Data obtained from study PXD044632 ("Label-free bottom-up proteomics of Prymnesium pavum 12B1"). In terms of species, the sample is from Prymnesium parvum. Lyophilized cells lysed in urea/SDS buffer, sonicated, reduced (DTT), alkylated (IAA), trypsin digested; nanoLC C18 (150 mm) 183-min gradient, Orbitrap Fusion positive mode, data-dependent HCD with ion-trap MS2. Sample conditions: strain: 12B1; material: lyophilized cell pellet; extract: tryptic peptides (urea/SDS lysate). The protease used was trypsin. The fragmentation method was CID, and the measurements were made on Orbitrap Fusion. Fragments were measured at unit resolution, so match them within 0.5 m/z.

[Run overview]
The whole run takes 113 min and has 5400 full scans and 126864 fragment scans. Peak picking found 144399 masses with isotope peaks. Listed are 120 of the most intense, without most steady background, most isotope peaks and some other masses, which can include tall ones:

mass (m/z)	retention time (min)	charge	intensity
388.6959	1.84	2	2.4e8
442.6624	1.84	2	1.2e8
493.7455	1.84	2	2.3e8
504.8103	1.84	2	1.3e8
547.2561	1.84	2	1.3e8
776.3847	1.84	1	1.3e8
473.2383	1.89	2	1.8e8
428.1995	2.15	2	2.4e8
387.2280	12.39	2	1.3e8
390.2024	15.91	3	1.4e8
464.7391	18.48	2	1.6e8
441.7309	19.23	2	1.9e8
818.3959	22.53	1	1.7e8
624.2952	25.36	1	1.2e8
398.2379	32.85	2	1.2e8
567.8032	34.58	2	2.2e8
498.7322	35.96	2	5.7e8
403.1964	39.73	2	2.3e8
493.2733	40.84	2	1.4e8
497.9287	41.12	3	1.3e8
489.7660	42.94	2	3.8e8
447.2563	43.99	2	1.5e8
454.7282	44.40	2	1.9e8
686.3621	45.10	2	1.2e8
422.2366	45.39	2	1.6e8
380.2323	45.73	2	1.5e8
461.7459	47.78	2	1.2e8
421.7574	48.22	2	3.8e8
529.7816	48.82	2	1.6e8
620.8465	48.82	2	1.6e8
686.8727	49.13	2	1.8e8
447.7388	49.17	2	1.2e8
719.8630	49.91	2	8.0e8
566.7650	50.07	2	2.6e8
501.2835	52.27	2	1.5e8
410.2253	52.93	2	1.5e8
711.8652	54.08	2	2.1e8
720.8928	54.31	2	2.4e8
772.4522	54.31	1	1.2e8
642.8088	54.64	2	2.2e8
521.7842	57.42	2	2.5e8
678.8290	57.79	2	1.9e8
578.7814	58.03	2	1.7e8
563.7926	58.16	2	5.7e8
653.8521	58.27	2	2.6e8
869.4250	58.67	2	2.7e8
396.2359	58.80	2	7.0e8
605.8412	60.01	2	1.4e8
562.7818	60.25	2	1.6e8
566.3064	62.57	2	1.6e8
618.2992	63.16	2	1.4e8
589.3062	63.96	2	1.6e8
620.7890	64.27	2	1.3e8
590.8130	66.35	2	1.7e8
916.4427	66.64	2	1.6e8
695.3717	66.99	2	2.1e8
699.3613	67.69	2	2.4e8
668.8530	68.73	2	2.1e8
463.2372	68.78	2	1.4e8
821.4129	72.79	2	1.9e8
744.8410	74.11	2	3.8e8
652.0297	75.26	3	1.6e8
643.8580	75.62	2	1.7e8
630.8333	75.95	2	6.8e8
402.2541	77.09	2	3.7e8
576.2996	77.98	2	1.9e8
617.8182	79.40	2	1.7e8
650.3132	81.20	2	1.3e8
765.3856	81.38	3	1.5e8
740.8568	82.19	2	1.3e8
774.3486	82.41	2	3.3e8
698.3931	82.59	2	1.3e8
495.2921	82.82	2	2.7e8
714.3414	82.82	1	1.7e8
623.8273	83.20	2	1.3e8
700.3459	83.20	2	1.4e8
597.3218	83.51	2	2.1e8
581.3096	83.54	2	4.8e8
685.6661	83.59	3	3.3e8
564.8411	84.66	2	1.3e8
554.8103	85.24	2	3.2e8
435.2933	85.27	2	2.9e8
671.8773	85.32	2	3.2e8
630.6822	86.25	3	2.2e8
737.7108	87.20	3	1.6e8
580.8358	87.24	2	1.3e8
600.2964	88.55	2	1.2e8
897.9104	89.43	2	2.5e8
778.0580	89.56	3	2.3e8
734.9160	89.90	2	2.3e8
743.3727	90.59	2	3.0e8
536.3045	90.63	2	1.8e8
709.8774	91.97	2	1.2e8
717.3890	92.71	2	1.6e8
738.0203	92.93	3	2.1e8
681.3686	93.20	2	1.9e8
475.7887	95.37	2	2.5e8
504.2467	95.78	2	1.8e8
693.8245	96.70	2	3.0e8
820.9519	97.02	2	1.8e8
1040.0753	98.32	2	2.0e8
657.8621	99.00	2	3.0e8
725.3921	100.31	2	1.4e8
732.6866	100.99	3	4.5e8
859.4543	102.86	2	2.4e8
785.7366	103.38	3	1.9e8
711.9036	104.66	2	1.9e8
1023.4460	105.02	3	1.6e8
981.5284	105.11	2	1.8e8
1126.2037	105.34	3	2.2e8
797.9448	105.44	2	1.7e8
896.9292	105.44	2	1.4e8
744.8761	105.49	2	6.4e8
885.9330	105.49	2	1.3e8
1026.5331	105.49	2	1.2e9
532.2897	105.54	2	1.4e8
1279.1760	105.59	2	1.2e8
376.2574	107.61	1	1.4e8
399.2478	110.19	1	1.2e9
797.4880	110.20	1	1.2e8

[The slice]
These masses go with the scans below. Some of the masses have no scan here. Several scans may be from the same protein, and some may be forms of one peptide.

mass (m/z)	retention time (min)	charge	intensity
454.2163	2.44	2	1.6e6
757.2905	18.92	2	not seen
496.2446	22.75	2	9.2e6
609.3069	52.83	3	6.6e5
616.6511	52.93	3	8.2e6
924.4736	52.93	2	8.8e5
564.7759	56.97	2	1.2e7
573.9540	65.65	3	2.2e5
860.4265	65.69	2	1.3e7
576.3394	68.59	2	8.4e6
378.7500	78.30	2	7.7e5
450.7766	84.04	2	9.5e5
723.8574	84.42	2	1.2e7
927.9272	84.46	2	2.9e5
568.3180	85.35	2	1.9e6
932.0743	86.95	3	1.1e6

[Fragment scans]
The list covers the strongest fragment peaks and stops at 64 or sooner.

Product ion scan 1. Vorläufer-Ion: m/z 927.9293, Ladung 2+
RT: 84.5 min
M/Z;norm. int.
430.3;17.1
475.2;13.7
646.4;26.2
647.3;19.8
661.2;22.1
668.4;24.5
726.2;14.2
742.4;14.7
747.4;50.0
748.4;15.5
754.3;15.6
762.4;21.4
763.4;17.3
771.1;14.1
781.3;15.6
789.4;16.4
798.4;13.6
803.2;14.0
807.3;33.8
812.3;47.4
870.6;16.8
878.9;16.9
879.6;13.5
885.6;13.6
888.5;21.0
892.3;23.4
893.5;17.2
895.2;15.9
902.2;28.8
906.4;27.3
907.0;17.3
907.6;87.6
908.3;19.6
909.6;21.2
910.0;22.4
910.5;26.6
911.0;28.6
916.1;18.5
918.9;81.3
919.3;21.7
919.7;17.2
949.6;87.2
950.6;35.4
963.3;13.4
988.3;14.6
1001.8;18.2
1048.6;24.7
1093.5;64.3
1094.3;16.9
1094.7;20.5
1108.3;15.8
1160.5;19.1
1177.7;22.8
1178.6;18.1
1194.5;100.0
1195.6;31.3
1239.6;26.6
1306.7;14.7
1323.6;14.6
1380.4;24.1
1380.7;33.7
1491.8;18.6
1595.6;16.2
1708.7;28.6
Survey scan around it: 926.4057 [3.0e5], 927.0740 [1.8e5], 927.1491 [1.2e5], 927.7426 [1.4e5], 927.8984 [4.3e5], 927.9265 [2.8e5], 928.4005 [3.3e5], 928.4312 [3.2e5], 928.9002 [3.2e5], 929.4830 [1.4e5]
Peptide: STSASDEEVGDEAFVALK
Match probability: 90%
Other contenders: none in contention
Ion assignments: y4 at 430.3, y9 at 949.6, y10 +V at 1048.6, y11 +E at 1177.7, y12 +E at 1306.7, b8 at 807.3, b9 +V at 906.4, b16 at 1595.6, b17 +L at 1708.7, b8-H2O at 789.4, precursor-H2O++ at 918.9, y9 isotope at 950.6, y11 isotope at 1178.6

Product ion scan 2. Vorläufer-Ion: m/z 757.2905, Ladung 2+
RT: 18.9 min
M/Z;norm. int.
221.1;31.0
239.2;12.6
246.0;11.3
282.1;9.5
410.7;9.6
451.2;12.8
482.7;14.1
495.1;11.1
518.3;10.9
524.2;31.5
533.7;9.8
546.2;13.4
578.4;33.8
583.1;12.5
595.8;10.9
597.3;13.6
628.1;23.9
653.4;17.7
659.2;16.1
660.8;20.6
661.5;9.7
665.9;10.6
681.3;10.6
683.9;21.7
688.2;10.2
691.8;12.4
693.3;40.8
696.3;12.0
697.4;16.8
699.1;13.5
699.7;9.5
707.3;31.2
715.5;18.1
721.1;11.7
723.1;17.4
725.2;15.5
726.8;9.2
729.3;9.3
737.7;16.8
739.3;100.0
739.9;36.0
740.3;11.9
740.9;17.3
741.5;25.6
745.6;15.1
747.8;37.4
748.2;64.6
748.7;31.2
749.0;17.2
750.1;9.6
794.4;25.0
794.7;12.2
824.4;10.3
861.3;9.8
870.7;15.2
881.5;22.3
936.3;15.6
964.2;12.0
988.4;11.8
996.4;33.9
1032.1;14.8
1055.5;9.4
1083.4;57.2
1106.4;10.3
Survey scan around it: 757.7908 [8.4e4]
Peptide: DSNNSDSSEMSNAR
Match probability: 99%
Other contenders: none in contention
Ion assignments: y5 at 578.4, y6 +E at 707.3, y7 +S at 794.4, y8 +S at 881.5, y9 +D at 996.4, y10 +S at 1083.4, b5 at 518.3, b9 at 936.3, precursor-H2O++ at 748.2

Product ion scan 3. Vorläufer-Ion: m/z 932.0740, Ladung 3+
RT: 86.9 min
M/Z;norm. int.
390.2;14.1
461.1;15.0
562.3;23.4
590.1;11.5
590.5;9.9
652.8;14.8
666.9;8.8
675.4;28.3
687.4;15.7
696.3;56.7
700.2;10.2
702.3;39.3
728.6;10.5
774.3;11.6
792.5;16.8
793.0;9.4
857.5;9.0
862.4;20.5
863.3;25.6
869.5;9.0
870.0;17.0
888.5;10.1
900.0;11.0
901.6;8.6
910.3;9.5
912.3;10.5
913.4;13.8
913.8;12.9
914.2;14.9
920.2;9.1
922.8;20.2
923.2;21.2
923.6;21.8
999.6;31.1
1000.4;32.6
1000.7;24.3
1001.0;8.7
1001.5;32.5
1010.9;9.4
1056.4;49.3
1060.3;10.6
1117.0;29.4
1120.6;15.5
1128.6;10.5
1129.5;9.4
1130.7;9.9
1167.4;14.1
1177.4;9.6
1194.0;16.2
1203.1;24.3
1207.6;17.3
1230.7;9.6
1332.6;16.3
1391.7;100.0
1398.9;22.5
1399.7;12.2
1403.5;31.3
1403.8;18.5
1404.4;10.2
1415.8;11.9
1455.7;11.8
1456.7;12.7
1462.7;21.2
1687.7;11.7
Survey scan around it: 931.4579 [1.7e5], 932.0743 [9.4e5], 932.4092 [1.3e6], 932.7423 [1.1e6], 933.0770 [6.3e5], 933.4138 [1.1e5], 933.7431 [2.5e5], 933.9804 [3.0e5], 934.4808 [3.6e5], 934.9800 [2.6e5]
Peptide: TGPDHSMC(+57.02)AVFEAPSSGEC(+57.02)VLTAGGTR
Match probability: 90%
Other contenders: none in contention
Ion assignments: y4 at 390.2, y5 +A at 461.1, y6 +T at 562.3, y7 +L at 675.4, y11 at 1120.6, y12 +S at 1207.6, y14 +PS at 1391.7, y14++ at 696.3, y15 +A at 1462.7, y17++ +FE at 870.0, b10 at 1056.4, b12 +FE at 1332.6, b12++ at 666.9, b13 +A at 1403.5, b13++ at 702.3, b19++ at 1010.9, b21++ +VL at 1117.0, b22++ +T at 1167.4, b23++ +A at 1203.1, y14-H2O++ at 687.4, b17-H2O++ at 857.5, b23-H2O++ at 1194.0

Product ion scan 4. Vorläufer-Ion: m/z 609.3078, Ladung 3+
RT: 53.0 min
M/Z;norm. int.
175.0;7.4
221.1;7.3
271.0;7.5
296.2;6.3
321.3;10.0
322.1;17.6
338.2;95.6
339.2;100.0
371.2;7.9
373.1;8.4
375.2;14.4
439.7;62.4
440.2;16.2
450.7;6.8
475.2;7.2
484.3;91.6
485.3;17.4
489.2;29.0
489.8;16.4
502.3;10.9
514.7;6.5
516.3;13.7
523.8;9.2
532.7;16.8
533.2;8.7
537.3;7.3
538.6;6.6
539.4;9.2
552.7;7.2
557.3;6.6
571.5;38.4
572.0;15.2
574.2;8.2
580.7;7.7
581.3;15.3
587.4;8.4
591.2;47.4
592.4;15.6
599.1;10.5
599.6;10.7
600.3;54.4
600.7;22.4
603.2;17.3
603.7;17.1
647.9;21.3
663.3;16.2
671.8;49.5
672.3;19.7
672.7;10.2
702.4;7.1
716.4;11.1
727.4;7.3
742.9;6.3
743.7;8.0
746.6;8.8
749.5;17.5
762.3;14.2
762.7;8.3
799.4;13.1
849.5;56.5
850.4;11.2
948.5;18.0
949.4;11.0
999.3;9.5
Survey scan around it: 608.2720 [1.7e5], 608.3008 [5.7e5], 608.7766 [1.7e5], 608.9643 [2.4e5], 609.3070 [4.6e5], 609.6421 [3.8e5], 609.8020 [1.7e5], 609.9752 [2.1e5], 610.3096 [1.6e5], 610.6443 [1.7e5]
Peptide: TDRPAAHEVSYDPLVR
Match probability: 99%
Other contenders: none in contention
Ion assignments: y1 +R at 175.0, y4 +PLV at 484.3, y6 +YD at 762.3, y7 +S at 849.5, y8 +V at 948.5, y9++ +E at 539.4, y13++ at 727.4, y14+++ +R at 537.3, b3 +TDR at 373.1, b7 at 749.5, b7++ at 375.2, b8++ +E at 439.7, b9++ +V at 489.2, b10++ +S at 532.7, b12++ +YD at 671.8, y5-H2O at 581.3, y5 or y10-NH3++ at 599.6, precursor-H2O+++ at 603.7, y4 isotope at 485.3, y7 isotope at 850.4, y8 isotope at 949.4

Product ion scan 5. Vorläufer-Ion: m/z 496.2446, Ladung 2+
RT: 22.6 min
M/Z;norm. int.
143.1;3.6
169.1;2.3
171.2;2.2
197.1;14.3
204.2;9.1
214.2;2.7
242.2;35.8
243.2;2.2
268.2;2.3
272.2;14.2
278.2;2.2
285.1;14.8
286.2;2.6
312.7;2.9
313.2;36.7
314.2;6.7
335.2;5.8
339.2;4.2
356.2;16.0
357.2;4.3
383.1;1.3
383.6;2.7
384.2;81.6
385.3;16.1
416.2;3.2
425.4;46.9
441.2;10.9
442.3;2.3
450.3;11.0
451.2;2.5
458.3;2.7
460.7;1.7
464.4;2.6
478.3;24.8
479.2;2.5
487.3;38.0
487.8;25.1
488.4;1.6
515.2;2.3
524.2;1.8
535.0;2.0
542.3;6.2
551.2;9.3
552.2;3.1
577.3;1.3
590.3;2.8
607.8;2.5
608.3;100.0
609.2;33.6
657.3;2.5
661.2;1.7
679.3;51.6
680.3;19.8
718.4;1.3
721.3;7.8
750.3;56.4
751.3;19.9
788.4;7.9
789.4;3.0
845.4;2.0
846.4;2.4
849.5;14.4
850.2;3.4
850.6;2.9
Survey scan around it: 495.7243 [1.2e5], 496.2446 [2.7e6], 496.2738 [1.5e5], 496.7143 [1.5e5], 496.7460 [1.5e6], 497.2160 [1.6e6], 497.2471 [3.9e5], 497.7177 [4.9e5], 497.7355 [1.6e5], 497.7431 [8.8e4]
Peptide: AAVAAGTDMGK
Match probability: 99%
Other contenders: none in contention
Ion assignments: y2 +GK at 204.2, y3 +M at 335.2, y4 +D at 450.3, y5 +T at 551.2, y6 +G at 608.3, y7 +A at 679.3, y8 +A at 750.3, y9 +V at 849.5, y9++ at 425.4, b2 +AA at 143.1, b3 +V at 242.2, b4 +A at 313.2, b5 +A at 384.2, b6 +G at 441.2, b7 +T at 542.3, b8 +D at 657.3, b9 +M at 788.4, b10 +G at 845.4, y6-H2O at 590.3, a3 at 214.2, a4 at 285.1, a5 at 356.2, precursor-H2O++ at 487.3, b5 isotope at 385.3, b6 isotope at 442.3, y4 isotope at 451.2, y5 isotope at 552.2, y6 isotope at 609.2, y7 isotope at 680.3, y8 isotope at 751.3, b9 isotope at 789.4

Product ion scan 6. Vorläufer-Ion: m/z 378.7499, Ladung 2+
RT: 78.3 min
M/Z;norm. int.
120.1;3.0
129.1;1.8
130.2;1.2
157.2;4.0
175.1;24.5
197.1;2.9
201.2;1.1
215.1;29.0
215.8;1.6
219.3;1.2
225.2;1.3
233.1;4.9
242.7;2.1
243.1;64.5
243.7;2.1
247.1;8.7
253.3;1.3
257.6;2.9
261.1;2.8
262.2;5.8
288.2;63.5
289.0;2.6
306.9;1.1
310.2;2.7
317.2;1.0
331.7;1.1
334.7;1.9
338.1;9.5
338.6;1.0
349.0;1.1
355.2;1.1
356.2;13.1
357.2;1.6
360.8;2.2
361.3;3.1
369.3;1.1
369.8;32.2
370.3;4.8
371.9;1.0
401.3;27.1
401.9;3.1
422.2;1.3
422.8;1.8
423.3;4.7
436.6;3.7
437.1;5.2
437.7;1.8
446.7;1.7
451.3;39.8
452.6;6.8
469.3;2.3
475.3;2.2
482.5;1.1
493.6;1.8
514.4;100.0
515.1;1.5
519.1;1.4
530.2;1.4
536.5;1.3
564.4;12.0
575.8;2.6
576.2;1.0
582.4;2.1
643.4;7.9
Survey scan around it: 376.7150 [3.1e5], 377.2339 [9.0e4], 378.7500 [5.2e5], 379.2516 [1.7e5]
Peptide: KNIILVG
Match probability: 85%
Other contenders: none in contention
Ion assignments: y2 +VG at 175.1, y3 +L at 288.2, y4 +I at 401.3, y5 +I at 514.4, b2 +KN at 243.1, b3 +I at 356.2, b4 +I at 469.3, b5 +L at 582.4, y2-H2O at 157.2, b3-H2O at 338.1, b4-H2O at 451.3, b5-H2O at 564.4, a2 at 215.1, precursor-H2O++ at 369.8, b3 isotope at 357.2

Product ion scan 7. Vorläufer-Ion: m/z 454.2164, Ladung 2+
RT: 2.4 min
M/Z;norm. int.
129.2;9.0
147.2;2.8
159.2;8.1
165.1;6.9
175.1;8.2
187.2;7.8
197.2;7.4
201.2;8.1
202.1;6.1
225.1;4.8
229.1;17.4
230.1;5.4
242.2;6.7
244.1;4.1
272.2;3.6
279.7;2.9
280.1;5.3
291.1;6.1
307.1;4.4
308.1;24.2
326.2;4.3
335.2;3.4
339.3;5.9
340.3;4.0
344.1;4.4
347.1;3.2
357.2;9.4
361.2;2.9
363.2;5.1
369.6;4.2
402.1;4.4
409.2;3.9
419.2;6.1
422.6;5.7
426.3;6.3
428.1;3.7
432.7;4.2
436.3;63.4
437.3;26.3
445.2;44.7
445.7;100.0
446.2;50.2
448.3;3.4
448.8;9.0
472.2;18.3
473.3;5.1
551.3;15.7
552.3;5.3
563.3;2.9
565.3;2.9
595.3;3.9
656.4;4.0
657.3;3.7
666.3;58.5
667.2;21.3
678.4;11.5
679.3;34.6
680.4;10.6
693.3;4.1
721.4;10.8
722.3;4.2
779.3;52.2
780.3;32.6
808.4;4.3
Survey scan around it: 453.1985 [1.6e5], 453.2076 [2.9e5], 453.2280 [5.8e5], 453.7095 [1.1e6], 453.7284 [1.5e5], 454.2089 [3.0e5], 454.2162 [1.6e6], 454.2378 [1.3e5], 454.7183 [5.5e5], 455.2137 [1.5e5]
Peptide: KLDDTC(+57.02)R
Match probability: 99%
Other contenders: none in contention
Ion assignments: y1 +R at 175.1, y2 +C(+57.02) at 335.2, y3 +T at 436.3, y4 +D at 551.3, y5 +D at 666.3, y6 +L at 779.3, b2 +KL at 242.2, b3 +D at 357.2, b4 +D at 472.2, y3-NH3 at 419.2, b2-NH3 at 225.1, precursor-H2O++ at 445.2, precursor-NH3++ at 446.2, b4 isotope at 473.3, y4 isotope at 552.3, y5 isotope at 667.2, y6 isotope at 780.3

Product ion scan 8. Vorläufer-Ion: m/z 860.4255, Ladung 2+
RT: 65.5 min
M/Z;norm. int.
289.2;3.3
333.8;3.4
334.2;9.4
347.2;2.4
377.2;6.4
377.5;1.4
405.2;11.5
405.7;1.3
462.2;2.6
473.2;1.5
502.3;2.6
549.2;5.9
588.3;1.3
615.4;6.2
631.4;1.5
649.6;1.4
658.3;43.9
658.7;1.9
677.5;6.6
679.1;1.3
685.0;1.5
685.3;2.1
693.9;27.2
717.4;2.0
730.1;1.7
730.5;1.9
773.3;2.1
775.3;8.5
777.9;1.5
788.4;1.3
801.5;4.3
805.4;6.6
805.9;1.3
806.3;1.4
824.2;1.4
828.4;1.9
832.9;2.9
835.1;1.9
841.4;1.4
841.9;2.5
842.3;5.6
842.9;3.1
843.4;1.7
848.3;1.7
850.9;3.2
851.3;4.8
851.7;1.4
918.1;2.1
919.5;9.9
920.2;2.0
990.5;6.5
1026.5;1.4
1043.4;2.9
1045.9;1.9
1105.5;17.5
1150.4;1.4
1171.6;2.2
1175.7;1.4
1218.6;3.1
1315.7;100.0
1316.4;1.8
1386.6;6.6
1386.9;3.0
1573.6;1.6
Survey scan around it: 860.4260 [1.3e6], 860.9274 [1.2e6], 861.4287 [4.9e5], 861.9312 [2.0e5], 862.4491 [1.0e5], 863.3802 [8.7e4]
Peptide: GLYAPIDANQQSDTVK
Match probability: 99%
Other contenders: none in contention
Ion assignments: y3 +TVK at 347.2, y4 +D at 462.2, y5 +S at 549.2, y6 +Q at 677.5, y7 +Q at 805.4, y8 +N at 919.5, y9 +A at 990.5, y10 +D at 1105.5, y11 +I at 1218.6, y12 +P at 1315.7, y12++ at 658.3, y13 +A at 1386.6, y13++ at 693.9, y14++ +Y at 775.3, b3 +GLY at 334.2, b4 +A at 405.2, b5 +P at 502.3, b6 +I at 615.4, b8 +DA at 801.5, b10 +NQ at 1043.4, b11 +Q at 1171.6, a4 at 377.2

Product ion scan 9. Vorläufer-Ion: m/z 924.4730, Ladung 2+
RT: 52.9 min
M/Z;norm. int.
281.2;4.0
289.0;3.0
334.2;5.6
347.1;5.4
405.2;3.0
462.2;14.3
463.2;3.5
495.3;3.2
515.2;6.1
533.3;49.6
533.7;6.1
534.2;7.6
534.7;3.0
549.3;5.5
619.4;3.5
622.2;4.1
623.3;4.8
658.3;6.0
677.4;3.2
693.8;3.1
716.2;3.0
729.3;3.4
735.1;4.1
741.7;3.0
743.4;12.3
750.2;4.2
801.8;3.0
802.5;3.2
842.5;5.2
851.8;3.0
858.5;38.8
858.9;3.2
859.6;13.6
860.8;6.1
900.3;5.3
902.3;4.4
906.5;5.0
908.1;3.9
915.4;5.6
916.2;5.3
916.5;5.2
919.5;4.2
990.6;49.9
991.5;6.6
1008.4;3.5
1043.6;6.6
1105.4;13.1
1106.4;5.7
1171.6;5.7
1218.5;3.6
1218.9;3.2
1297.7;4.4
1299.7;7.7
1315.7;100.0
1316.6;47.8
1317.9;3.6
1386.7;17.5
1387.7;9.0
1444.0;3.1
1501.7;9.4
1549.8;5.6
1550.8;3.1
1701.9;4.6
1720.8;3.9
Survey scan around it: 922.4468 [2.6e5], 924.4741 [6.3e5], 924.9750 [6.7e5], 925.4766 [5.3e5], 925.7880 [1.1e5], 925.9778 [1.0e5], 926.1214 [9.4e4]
Compared with scan 8, this peptide measures about 128.09 Da heavier. The peaks in common include scan 8's y3, y5, y6, y8, y9, y10, y12 and y12++. Shifted by that mass: that scan's b4 to 533.3 (b5 here), b6 to 743.4 (b7 here), b10 to 1171.6 (b11 here), b11 to 1299.7 (b12 here).
Peptide: KGLYAPIDANQQSDTVK
Match probability: 99%
Other contenders: none in contention
Ion assignments: y3 +TVK at 347.1, y5 +SD at 549.3, y6 +Q at 677.4, y8 +NQ at 919.5, y9 +A at 990.6, y10 +D at 1105.4, y12 +PI at 1315.7, y12++ at 658.3, y14 +YA at 1549.8, b5 at 533.3, b7 +PI at 743.4, b8 +D at 858.5, b10 +AN at 1043.6, b11 +Q at 1171.6, b12 +Q at 1299.7, b14 +SD at 1501.7, y12-H2O at 1297.7, b3-H2O at 281.2, b5-H2O at 515.2, y4 or b4 at 462.2, y13 or b13 at 1386.7, precursor-H2O++ at 915.4, y9 isotope at 991.5, y10 isotope at 1106.4, y12 isotope at 1316.6, y14 isotope at 1550.8

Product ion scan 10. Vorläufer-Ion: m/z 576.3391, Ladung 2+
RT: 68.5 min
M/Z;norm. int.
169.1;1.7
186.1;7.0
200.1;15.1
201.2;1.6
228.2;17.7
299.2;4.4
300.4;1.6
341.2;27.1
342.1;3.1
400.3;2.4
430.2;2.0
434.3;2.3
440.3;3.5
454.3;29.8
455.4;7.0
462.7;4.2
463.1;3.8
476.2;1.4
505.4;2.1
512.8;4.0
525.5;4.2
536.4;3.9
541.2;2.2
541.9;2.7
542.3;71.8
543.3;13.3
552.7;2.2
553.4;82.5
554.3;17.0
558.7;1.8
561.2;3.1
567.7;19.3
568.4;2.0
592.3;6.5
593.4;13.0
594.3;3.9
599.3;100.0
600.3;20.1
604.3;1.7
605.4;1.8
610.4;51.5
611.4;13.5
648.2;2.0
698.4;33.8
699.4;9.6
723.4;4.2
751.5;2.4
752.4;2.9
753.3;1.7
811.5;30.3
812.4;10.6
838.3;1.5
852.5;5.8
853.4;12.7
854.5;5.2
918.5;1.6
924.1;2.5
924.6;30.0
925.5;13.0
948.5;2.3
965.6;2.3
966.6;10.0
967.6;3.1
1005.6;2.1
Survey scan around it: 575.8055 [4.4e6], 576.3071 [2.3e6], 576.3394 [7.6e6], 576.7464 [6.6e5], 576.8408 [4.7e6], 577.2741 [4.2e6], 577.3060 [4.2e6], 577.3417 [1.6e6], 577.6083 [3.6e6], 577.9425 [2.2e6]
Peptide: NIILVGPPGSGK
Match probability: 99%
Other contenders: none in contention
Ion assignments: y6 at 542.3, y7 +G at 599.3, y8 +V at 698.4, y9 +L at 811.5, y10 +I at 924.6, b2 +NI at 228.2, b3 +I at 341.2, b4 +L at 454.3, b5 +V at 553.4, b6 +G at 610.4, b10 at 948.5, b11 +G at 1005.6, y2-H2O at 186.1, b5-NH3 at 536.4, b6-H2O at 592.3, b6-NH3 at 593.4, a2 at 200.1, a5 at 525.5, precursor-H2O++ at 567.7, b4 isotope at 455.4, y6 isotope at 543.3, b5 isotope at 554.3, b6-NH3 isotope at 594.3, y7 isotope at 600.3, b6 isotope at 611.4, y8 isotope at 699.4, y9 isotope at 812.4, y10 isotope at 925.5

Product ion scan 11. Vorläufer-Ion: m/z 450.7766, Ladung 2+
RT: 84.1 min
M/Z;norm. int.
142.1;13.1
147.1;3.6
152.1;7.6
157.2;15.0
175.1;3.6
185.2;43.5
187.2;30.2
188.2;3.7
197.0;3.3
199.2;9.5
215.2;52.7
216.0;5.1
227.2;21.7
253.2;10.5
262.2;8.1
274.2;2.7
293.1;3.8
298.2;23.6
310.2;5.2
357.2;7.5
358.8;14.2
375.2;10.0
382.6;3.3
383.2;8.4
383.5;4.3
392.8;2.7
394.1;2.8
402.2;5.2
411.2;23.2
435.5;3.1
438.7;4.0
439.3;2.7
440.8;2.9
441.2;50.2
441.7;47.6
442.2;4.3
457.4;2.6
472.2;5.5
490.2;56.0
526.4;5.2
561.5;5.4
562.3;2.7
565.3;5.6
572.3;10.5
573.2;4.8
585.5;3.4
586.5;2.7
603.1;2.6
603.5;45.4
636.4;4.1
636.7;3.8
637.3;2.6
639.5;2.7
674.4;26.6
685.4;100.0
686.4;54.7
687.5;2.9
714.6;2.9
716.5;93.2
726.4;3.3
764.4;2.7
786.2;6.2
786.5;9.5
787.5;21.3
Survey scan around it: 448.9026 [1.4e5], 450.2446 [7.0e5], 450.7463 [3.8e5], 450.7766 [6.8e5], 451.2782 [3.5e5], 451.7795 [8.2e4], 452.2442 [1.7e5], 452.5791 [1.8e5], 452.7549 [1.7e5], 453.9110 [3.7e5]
Peptide: LALLDISR
Match probability: 95%
Other contenders: none in contention
Ion assignments: y1 +R at 175.1, y2 +S at 262.2, y3 +I at 375.2, y4 +D at 490.2, y5 +L at 603.5, y6 +L at 716.5, y6++ at 358.8, y7 +A at 787.5, b2 +LA at 185.2, b3 +L at 298.2, b4 +L at 411.2, b5 +D at 526.4, b6 +I at 639.5, b7 +S at 726.4, y4-H2O at 472.2, a2 or y1-H2O at 157.2, precursor-H2O++ at 441.7

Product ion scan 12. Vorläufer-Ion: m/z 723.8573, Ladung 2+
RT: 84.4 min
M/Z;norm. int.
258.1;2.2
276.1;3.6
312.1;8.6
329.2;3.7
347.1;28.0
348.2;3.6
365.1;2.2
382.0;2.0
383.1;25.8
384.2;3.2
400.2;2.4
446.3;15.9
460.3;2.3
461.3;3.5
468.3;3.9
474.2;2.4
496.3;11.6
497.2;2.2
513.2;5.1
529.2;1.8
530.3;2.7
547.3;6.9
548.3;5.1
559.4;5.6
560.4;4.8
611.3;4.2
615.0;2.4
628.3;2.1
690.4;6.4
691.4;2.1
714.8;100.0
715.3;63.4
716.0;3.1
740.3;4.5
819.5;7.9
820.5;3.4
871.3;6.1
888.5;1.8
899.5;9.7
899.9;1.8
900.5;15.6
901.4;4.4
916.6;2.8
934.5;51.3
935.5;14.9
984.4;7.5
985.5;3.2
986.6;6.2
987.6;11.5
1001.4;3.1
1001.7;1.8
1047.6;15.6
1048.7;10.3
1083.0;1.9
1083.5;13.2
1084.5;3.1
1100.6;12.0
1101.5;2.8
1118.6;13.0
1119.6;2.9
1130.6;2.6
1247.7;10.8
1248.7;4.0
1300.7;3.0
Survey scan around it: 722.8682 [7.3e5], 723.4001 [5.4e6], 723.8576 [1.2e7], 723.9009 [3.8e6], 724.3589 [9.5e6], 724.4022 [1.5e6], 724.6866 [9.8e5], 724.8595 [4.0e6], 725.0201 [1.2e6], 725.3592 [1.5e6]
Peptide: QAEALDEMLVAEK
Match probability: 99%
Other contenders: none in contention
Ion assignments: y2 +EK at 276.1, y3 +A at 347.1, y4 +V at 446.3, y5 +L at 559.4, y6 +M at 690.4, y7 +E at 819.5, y8 +D at 934.5, y9 +L at 1047.6, y10 +A at 1118.6, y11 +E at 1247.7, b4 at 400.2, b5 +L at 513.2, b6 +D at 628.3, b8 +EM at 888.5, b9 +L at 1001.4, b10 +V at 1100.6, y2-H2O at 258.1, b3-NH3 at 312.1, b4-NH3 at 383.1, b5-NH3 at 496.3, b6-NH3 at 611.3, b7-NH3 at 740.3, b8-NH3 at 871.3, b9-NH3 at 984.4, b10-NH3 at 1083.5, precursor-H2O++ at 714.8, b4-NH3 isotope at 384.2, b5-NH3 isotope at 497.2, y6 isotope at 691.4, y7 isotope at 820.5, y8 isotope at 935.5, b9-NH3 isotope at 985.5, y9 isotope at 1048.7, b10-NH3 isotope at 1084.5, y10 isotope at 1119.6, y11 isotope at 1248.7

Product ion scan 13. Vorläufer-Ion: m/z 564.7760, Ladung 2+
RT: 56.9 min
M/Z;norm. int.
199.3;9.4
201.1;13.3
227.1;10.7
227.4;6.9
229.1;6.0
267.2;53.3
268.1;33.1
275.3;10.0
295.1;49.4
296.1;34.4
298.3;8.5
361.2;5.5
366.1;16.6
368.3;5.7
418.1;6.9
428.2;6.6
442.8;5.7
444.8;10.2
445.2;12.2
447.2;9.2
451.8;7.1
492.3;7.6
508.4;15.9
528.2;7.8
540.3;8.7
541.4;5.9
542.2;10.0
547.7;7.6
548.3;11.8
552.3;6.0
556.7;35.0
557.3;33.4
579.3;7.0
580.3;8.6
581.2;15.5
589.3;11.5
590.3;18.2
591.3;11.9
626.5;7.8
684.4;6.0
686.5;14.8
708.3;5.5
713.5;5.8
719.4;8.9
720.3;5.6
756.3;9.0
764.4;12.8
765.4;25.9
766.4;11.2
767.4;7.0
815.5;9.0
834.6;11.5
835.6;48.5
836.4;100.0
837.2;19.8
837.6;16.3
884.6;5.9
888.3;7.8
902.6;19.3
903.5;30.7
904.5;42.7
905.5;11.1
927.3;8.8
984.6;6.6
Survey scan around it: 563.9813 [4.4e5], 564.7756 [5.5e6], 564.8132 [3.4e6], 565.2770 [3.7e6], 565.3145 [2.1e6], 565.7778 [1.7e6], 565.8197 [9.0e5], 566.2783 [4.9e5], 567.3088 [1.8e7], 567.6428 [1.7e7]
Peptide: unknown

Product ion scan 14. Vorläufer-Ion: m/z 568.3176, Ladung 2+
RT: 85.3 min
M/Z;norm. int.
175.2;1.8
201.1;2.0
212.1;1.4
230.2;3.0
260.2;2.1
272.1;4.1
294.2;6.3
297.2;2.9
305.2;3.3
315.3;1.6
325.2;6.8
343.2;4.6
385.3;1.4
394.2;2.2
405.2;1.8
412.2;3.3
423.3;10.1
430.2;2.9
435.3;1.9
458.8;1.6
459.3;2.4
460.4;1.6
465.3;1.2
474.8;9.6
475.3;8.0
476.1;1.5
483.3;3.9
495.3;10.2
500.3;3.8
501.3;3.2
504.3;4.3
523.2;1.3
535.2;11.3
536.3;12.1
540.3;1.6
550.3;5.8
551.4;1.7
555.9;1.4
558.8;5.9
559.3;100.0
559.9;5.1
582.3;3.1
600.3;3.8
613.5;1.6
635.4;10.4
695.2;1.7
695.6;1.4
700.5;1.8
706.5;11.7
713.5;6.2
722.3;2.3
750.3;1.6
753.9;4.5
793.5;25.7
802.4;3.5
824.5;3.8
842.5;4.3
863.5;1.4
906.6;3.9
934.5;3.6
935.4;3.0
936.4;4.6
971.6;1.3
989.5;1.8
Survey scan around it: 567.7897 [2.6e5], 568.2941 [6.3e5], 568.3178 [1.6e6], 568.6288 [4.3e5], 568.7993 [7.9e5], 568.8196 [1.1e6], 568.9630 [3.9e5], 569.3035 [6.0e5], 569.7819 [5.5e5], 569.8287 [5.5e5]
Peptide: AGTLSAVIEFK
Match probability: 99%
Other contenders: none in contention
Ion assignments: y2 +FK at 294.2, y3 +E at 423.3, y4 +I at 536.3, y5 +V at 635.4, y6 +A at 706.5, y7 +S at 793.5, y8 +L at 906.6, y9++ +T at 504.3, b3 +AGT at 230.2, b4 +L at 343.2, b5 +S at 430.2, b6 +A at 501.3, b7 +V at 600.3, b8 +I at 713.5, b9 +E at 842.5, y9-H2O++ at 495.3, b4-H2O at 325.2, b5-H2O at 412.2, b6-H2O at 483.3, b7-H2O at 582.3, b9-H2O at 824.5, precursor-H2O++ at 559.3

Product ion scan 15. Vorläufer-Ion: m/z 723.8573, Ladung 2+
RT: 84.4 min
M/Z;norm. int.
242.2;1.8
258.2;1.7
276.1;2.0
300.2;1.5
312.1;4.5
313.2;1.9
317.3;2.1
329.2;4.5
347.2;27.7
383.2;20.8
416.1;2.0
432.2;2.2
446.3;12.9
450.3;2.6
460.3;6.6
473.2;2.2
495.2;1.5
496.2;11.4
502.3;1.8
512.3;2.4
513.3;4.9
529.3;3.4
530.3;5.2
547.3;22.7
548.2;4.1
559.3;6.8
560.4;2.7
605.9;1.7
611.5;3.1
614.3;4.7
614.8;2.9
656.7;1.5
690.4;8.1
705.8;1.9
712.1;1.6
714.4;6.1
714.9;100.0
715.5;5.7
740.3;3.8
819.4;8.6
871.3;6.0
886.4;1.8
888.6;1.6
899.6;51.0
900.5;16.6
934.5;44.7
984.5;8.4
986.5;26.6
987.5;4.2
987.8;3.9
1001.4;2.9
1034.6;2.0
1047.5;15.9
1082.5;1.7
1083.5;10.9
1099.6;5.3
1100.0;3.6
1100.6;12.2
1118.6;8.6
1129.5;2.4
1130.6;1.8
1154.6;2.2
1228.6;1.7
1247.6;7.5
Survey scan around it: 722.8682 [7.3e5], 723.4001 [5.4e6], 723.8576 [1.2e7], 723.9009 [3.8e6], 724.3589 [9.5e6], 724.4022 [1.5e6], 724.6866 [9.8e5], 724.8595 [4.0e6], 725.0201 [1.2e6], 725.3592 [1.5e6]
Same precursor as scan 12 and at about the same time. The peaks in common include scan 12's y4, y5, y6, y7, y8, y9, y10 and y11.
Peptide: QAEALDEMLVAEK
Match probability: 99%
Other contenders: none in contention
Ion assignments: y2 +EK at 276.1, y3 +A at 347.2, y4 +V at 446.3, y5 +L at 559.3, y6 +M at 690.4, y7 +E at 819.4, y8 +D at 934.5, y9 +L at 1047.5, y10 +A at 1118.6, y11 +E at 1247.6, b5 at 513.3, b9 at 1001.4, b3-NH3 at 312.1, b4-NH3 at 383.2, b5-NH3 at 496.2, b7-NH3 at 740.3, b8-NH3 at 871.3, b9-NH3 at 984.5, b10-H2O at 1082.5, b10-NH3 at 1083.5, b11-NH3 at 1154.6, b10 or y10-H2O at 1100.6, precursor-H2O++ at 714.9, y5 isotope at 560.4

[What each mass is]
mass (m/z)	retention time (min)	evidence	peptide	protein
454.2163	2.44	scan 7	KLDDTC(+57.02)R	Altered inheritance of mitochondria protein 24, mitochondrial (A0AB34JKW5)
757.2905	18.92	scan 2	DSNNSDSSEMSNAR	Uncharacterized protein (A0AB34JPV1)
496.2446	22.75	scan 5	AAVAAGTDMGK	Adenylate kinase active site lid domain-containing protein (A0AB34IQF8)
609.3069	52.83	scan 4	TDRPAAHEVSYDPLVR	Uncharacterized protein (A0AB34JPV1)
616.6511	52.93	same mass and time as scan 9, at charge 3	KGLYAPIDANQQSDTVK	Adenylate kinase active site lid domain-containing protein (A0AB34IQF8)
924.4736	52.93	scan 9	KGLYAPIDANQQSDTVK	Adenylate kinase active site lid domain-containing protein (A0AB34IQF8)
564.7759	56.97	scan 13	unknown	-
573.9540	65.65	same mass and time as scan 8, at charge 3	GLYAPIDANQQSDTVK	Adenylate kinase active site lid domain-containing protein (A0AB34IQF8)
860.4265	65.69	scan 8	GLYAPIDANQQSDTVK	Adenylate kinase active site lid domain-containing protein (A0AB34IQF8)
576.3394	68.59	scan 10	NIILVGPPGSGK	Adenylate kinase active site lid domain-containing protein (A0AB34IQF8)
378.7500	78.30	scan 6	KNIILVG	Adenylate kinase active site lid domain-containing protein (A0AB34IQF8)
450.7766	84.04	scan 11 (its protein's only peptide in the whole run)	LALLDISR	Distal membrane arm assembly complex 2-like protein (A0AB34JYZ6) (rests on one peptide)
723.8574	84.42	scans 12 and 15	QAEALDEMLVAEK	Adenylate kinase active site lid domain-containing protein (A0AB34IQF8)
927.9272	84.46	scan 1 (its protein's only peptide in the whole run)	STSASDEEVGDEAFVALK	J domain-containing protein (A0AB34J5K3) (rests on one peptide)
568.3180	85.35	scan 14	AGTLSAVIEFK	Adenylate kinase active site lid domain-containing protein (A0AB34IQF8)
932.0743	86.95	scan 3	TGPDHSMC(+57.02)AVFEAPSSGEC(+57.02)VLTAGGTR	Altered inheritance of mitochondria protein 24, mitochondrial (A0AB34JKW5)

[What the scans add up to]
- Scans 2 and 4: 2 peptides of Uncharacterized protein (AB1Y20_018065, A0AB34JPV1). These scans cover residues 228-243 and 520-533 of its 590 residues.
- Scans 3 and 7: 2 peptides of Altered inheritance of mitochondria protein 24, mitochondrial (AB1Y20_017561, A0AB34JKW5). These scans cover residues 228-261 of its 317 residues.
- Scans 5, 6, 8, 9, 10, 12, 14 and 15: 7 peptides of Adenylate kinase active site lid domain-containing protein (AB1Y20_012175, A0AB34IQF8). These scans cover residues 15-27, 51-61, 106-129 and 204-220 of its 229 residues.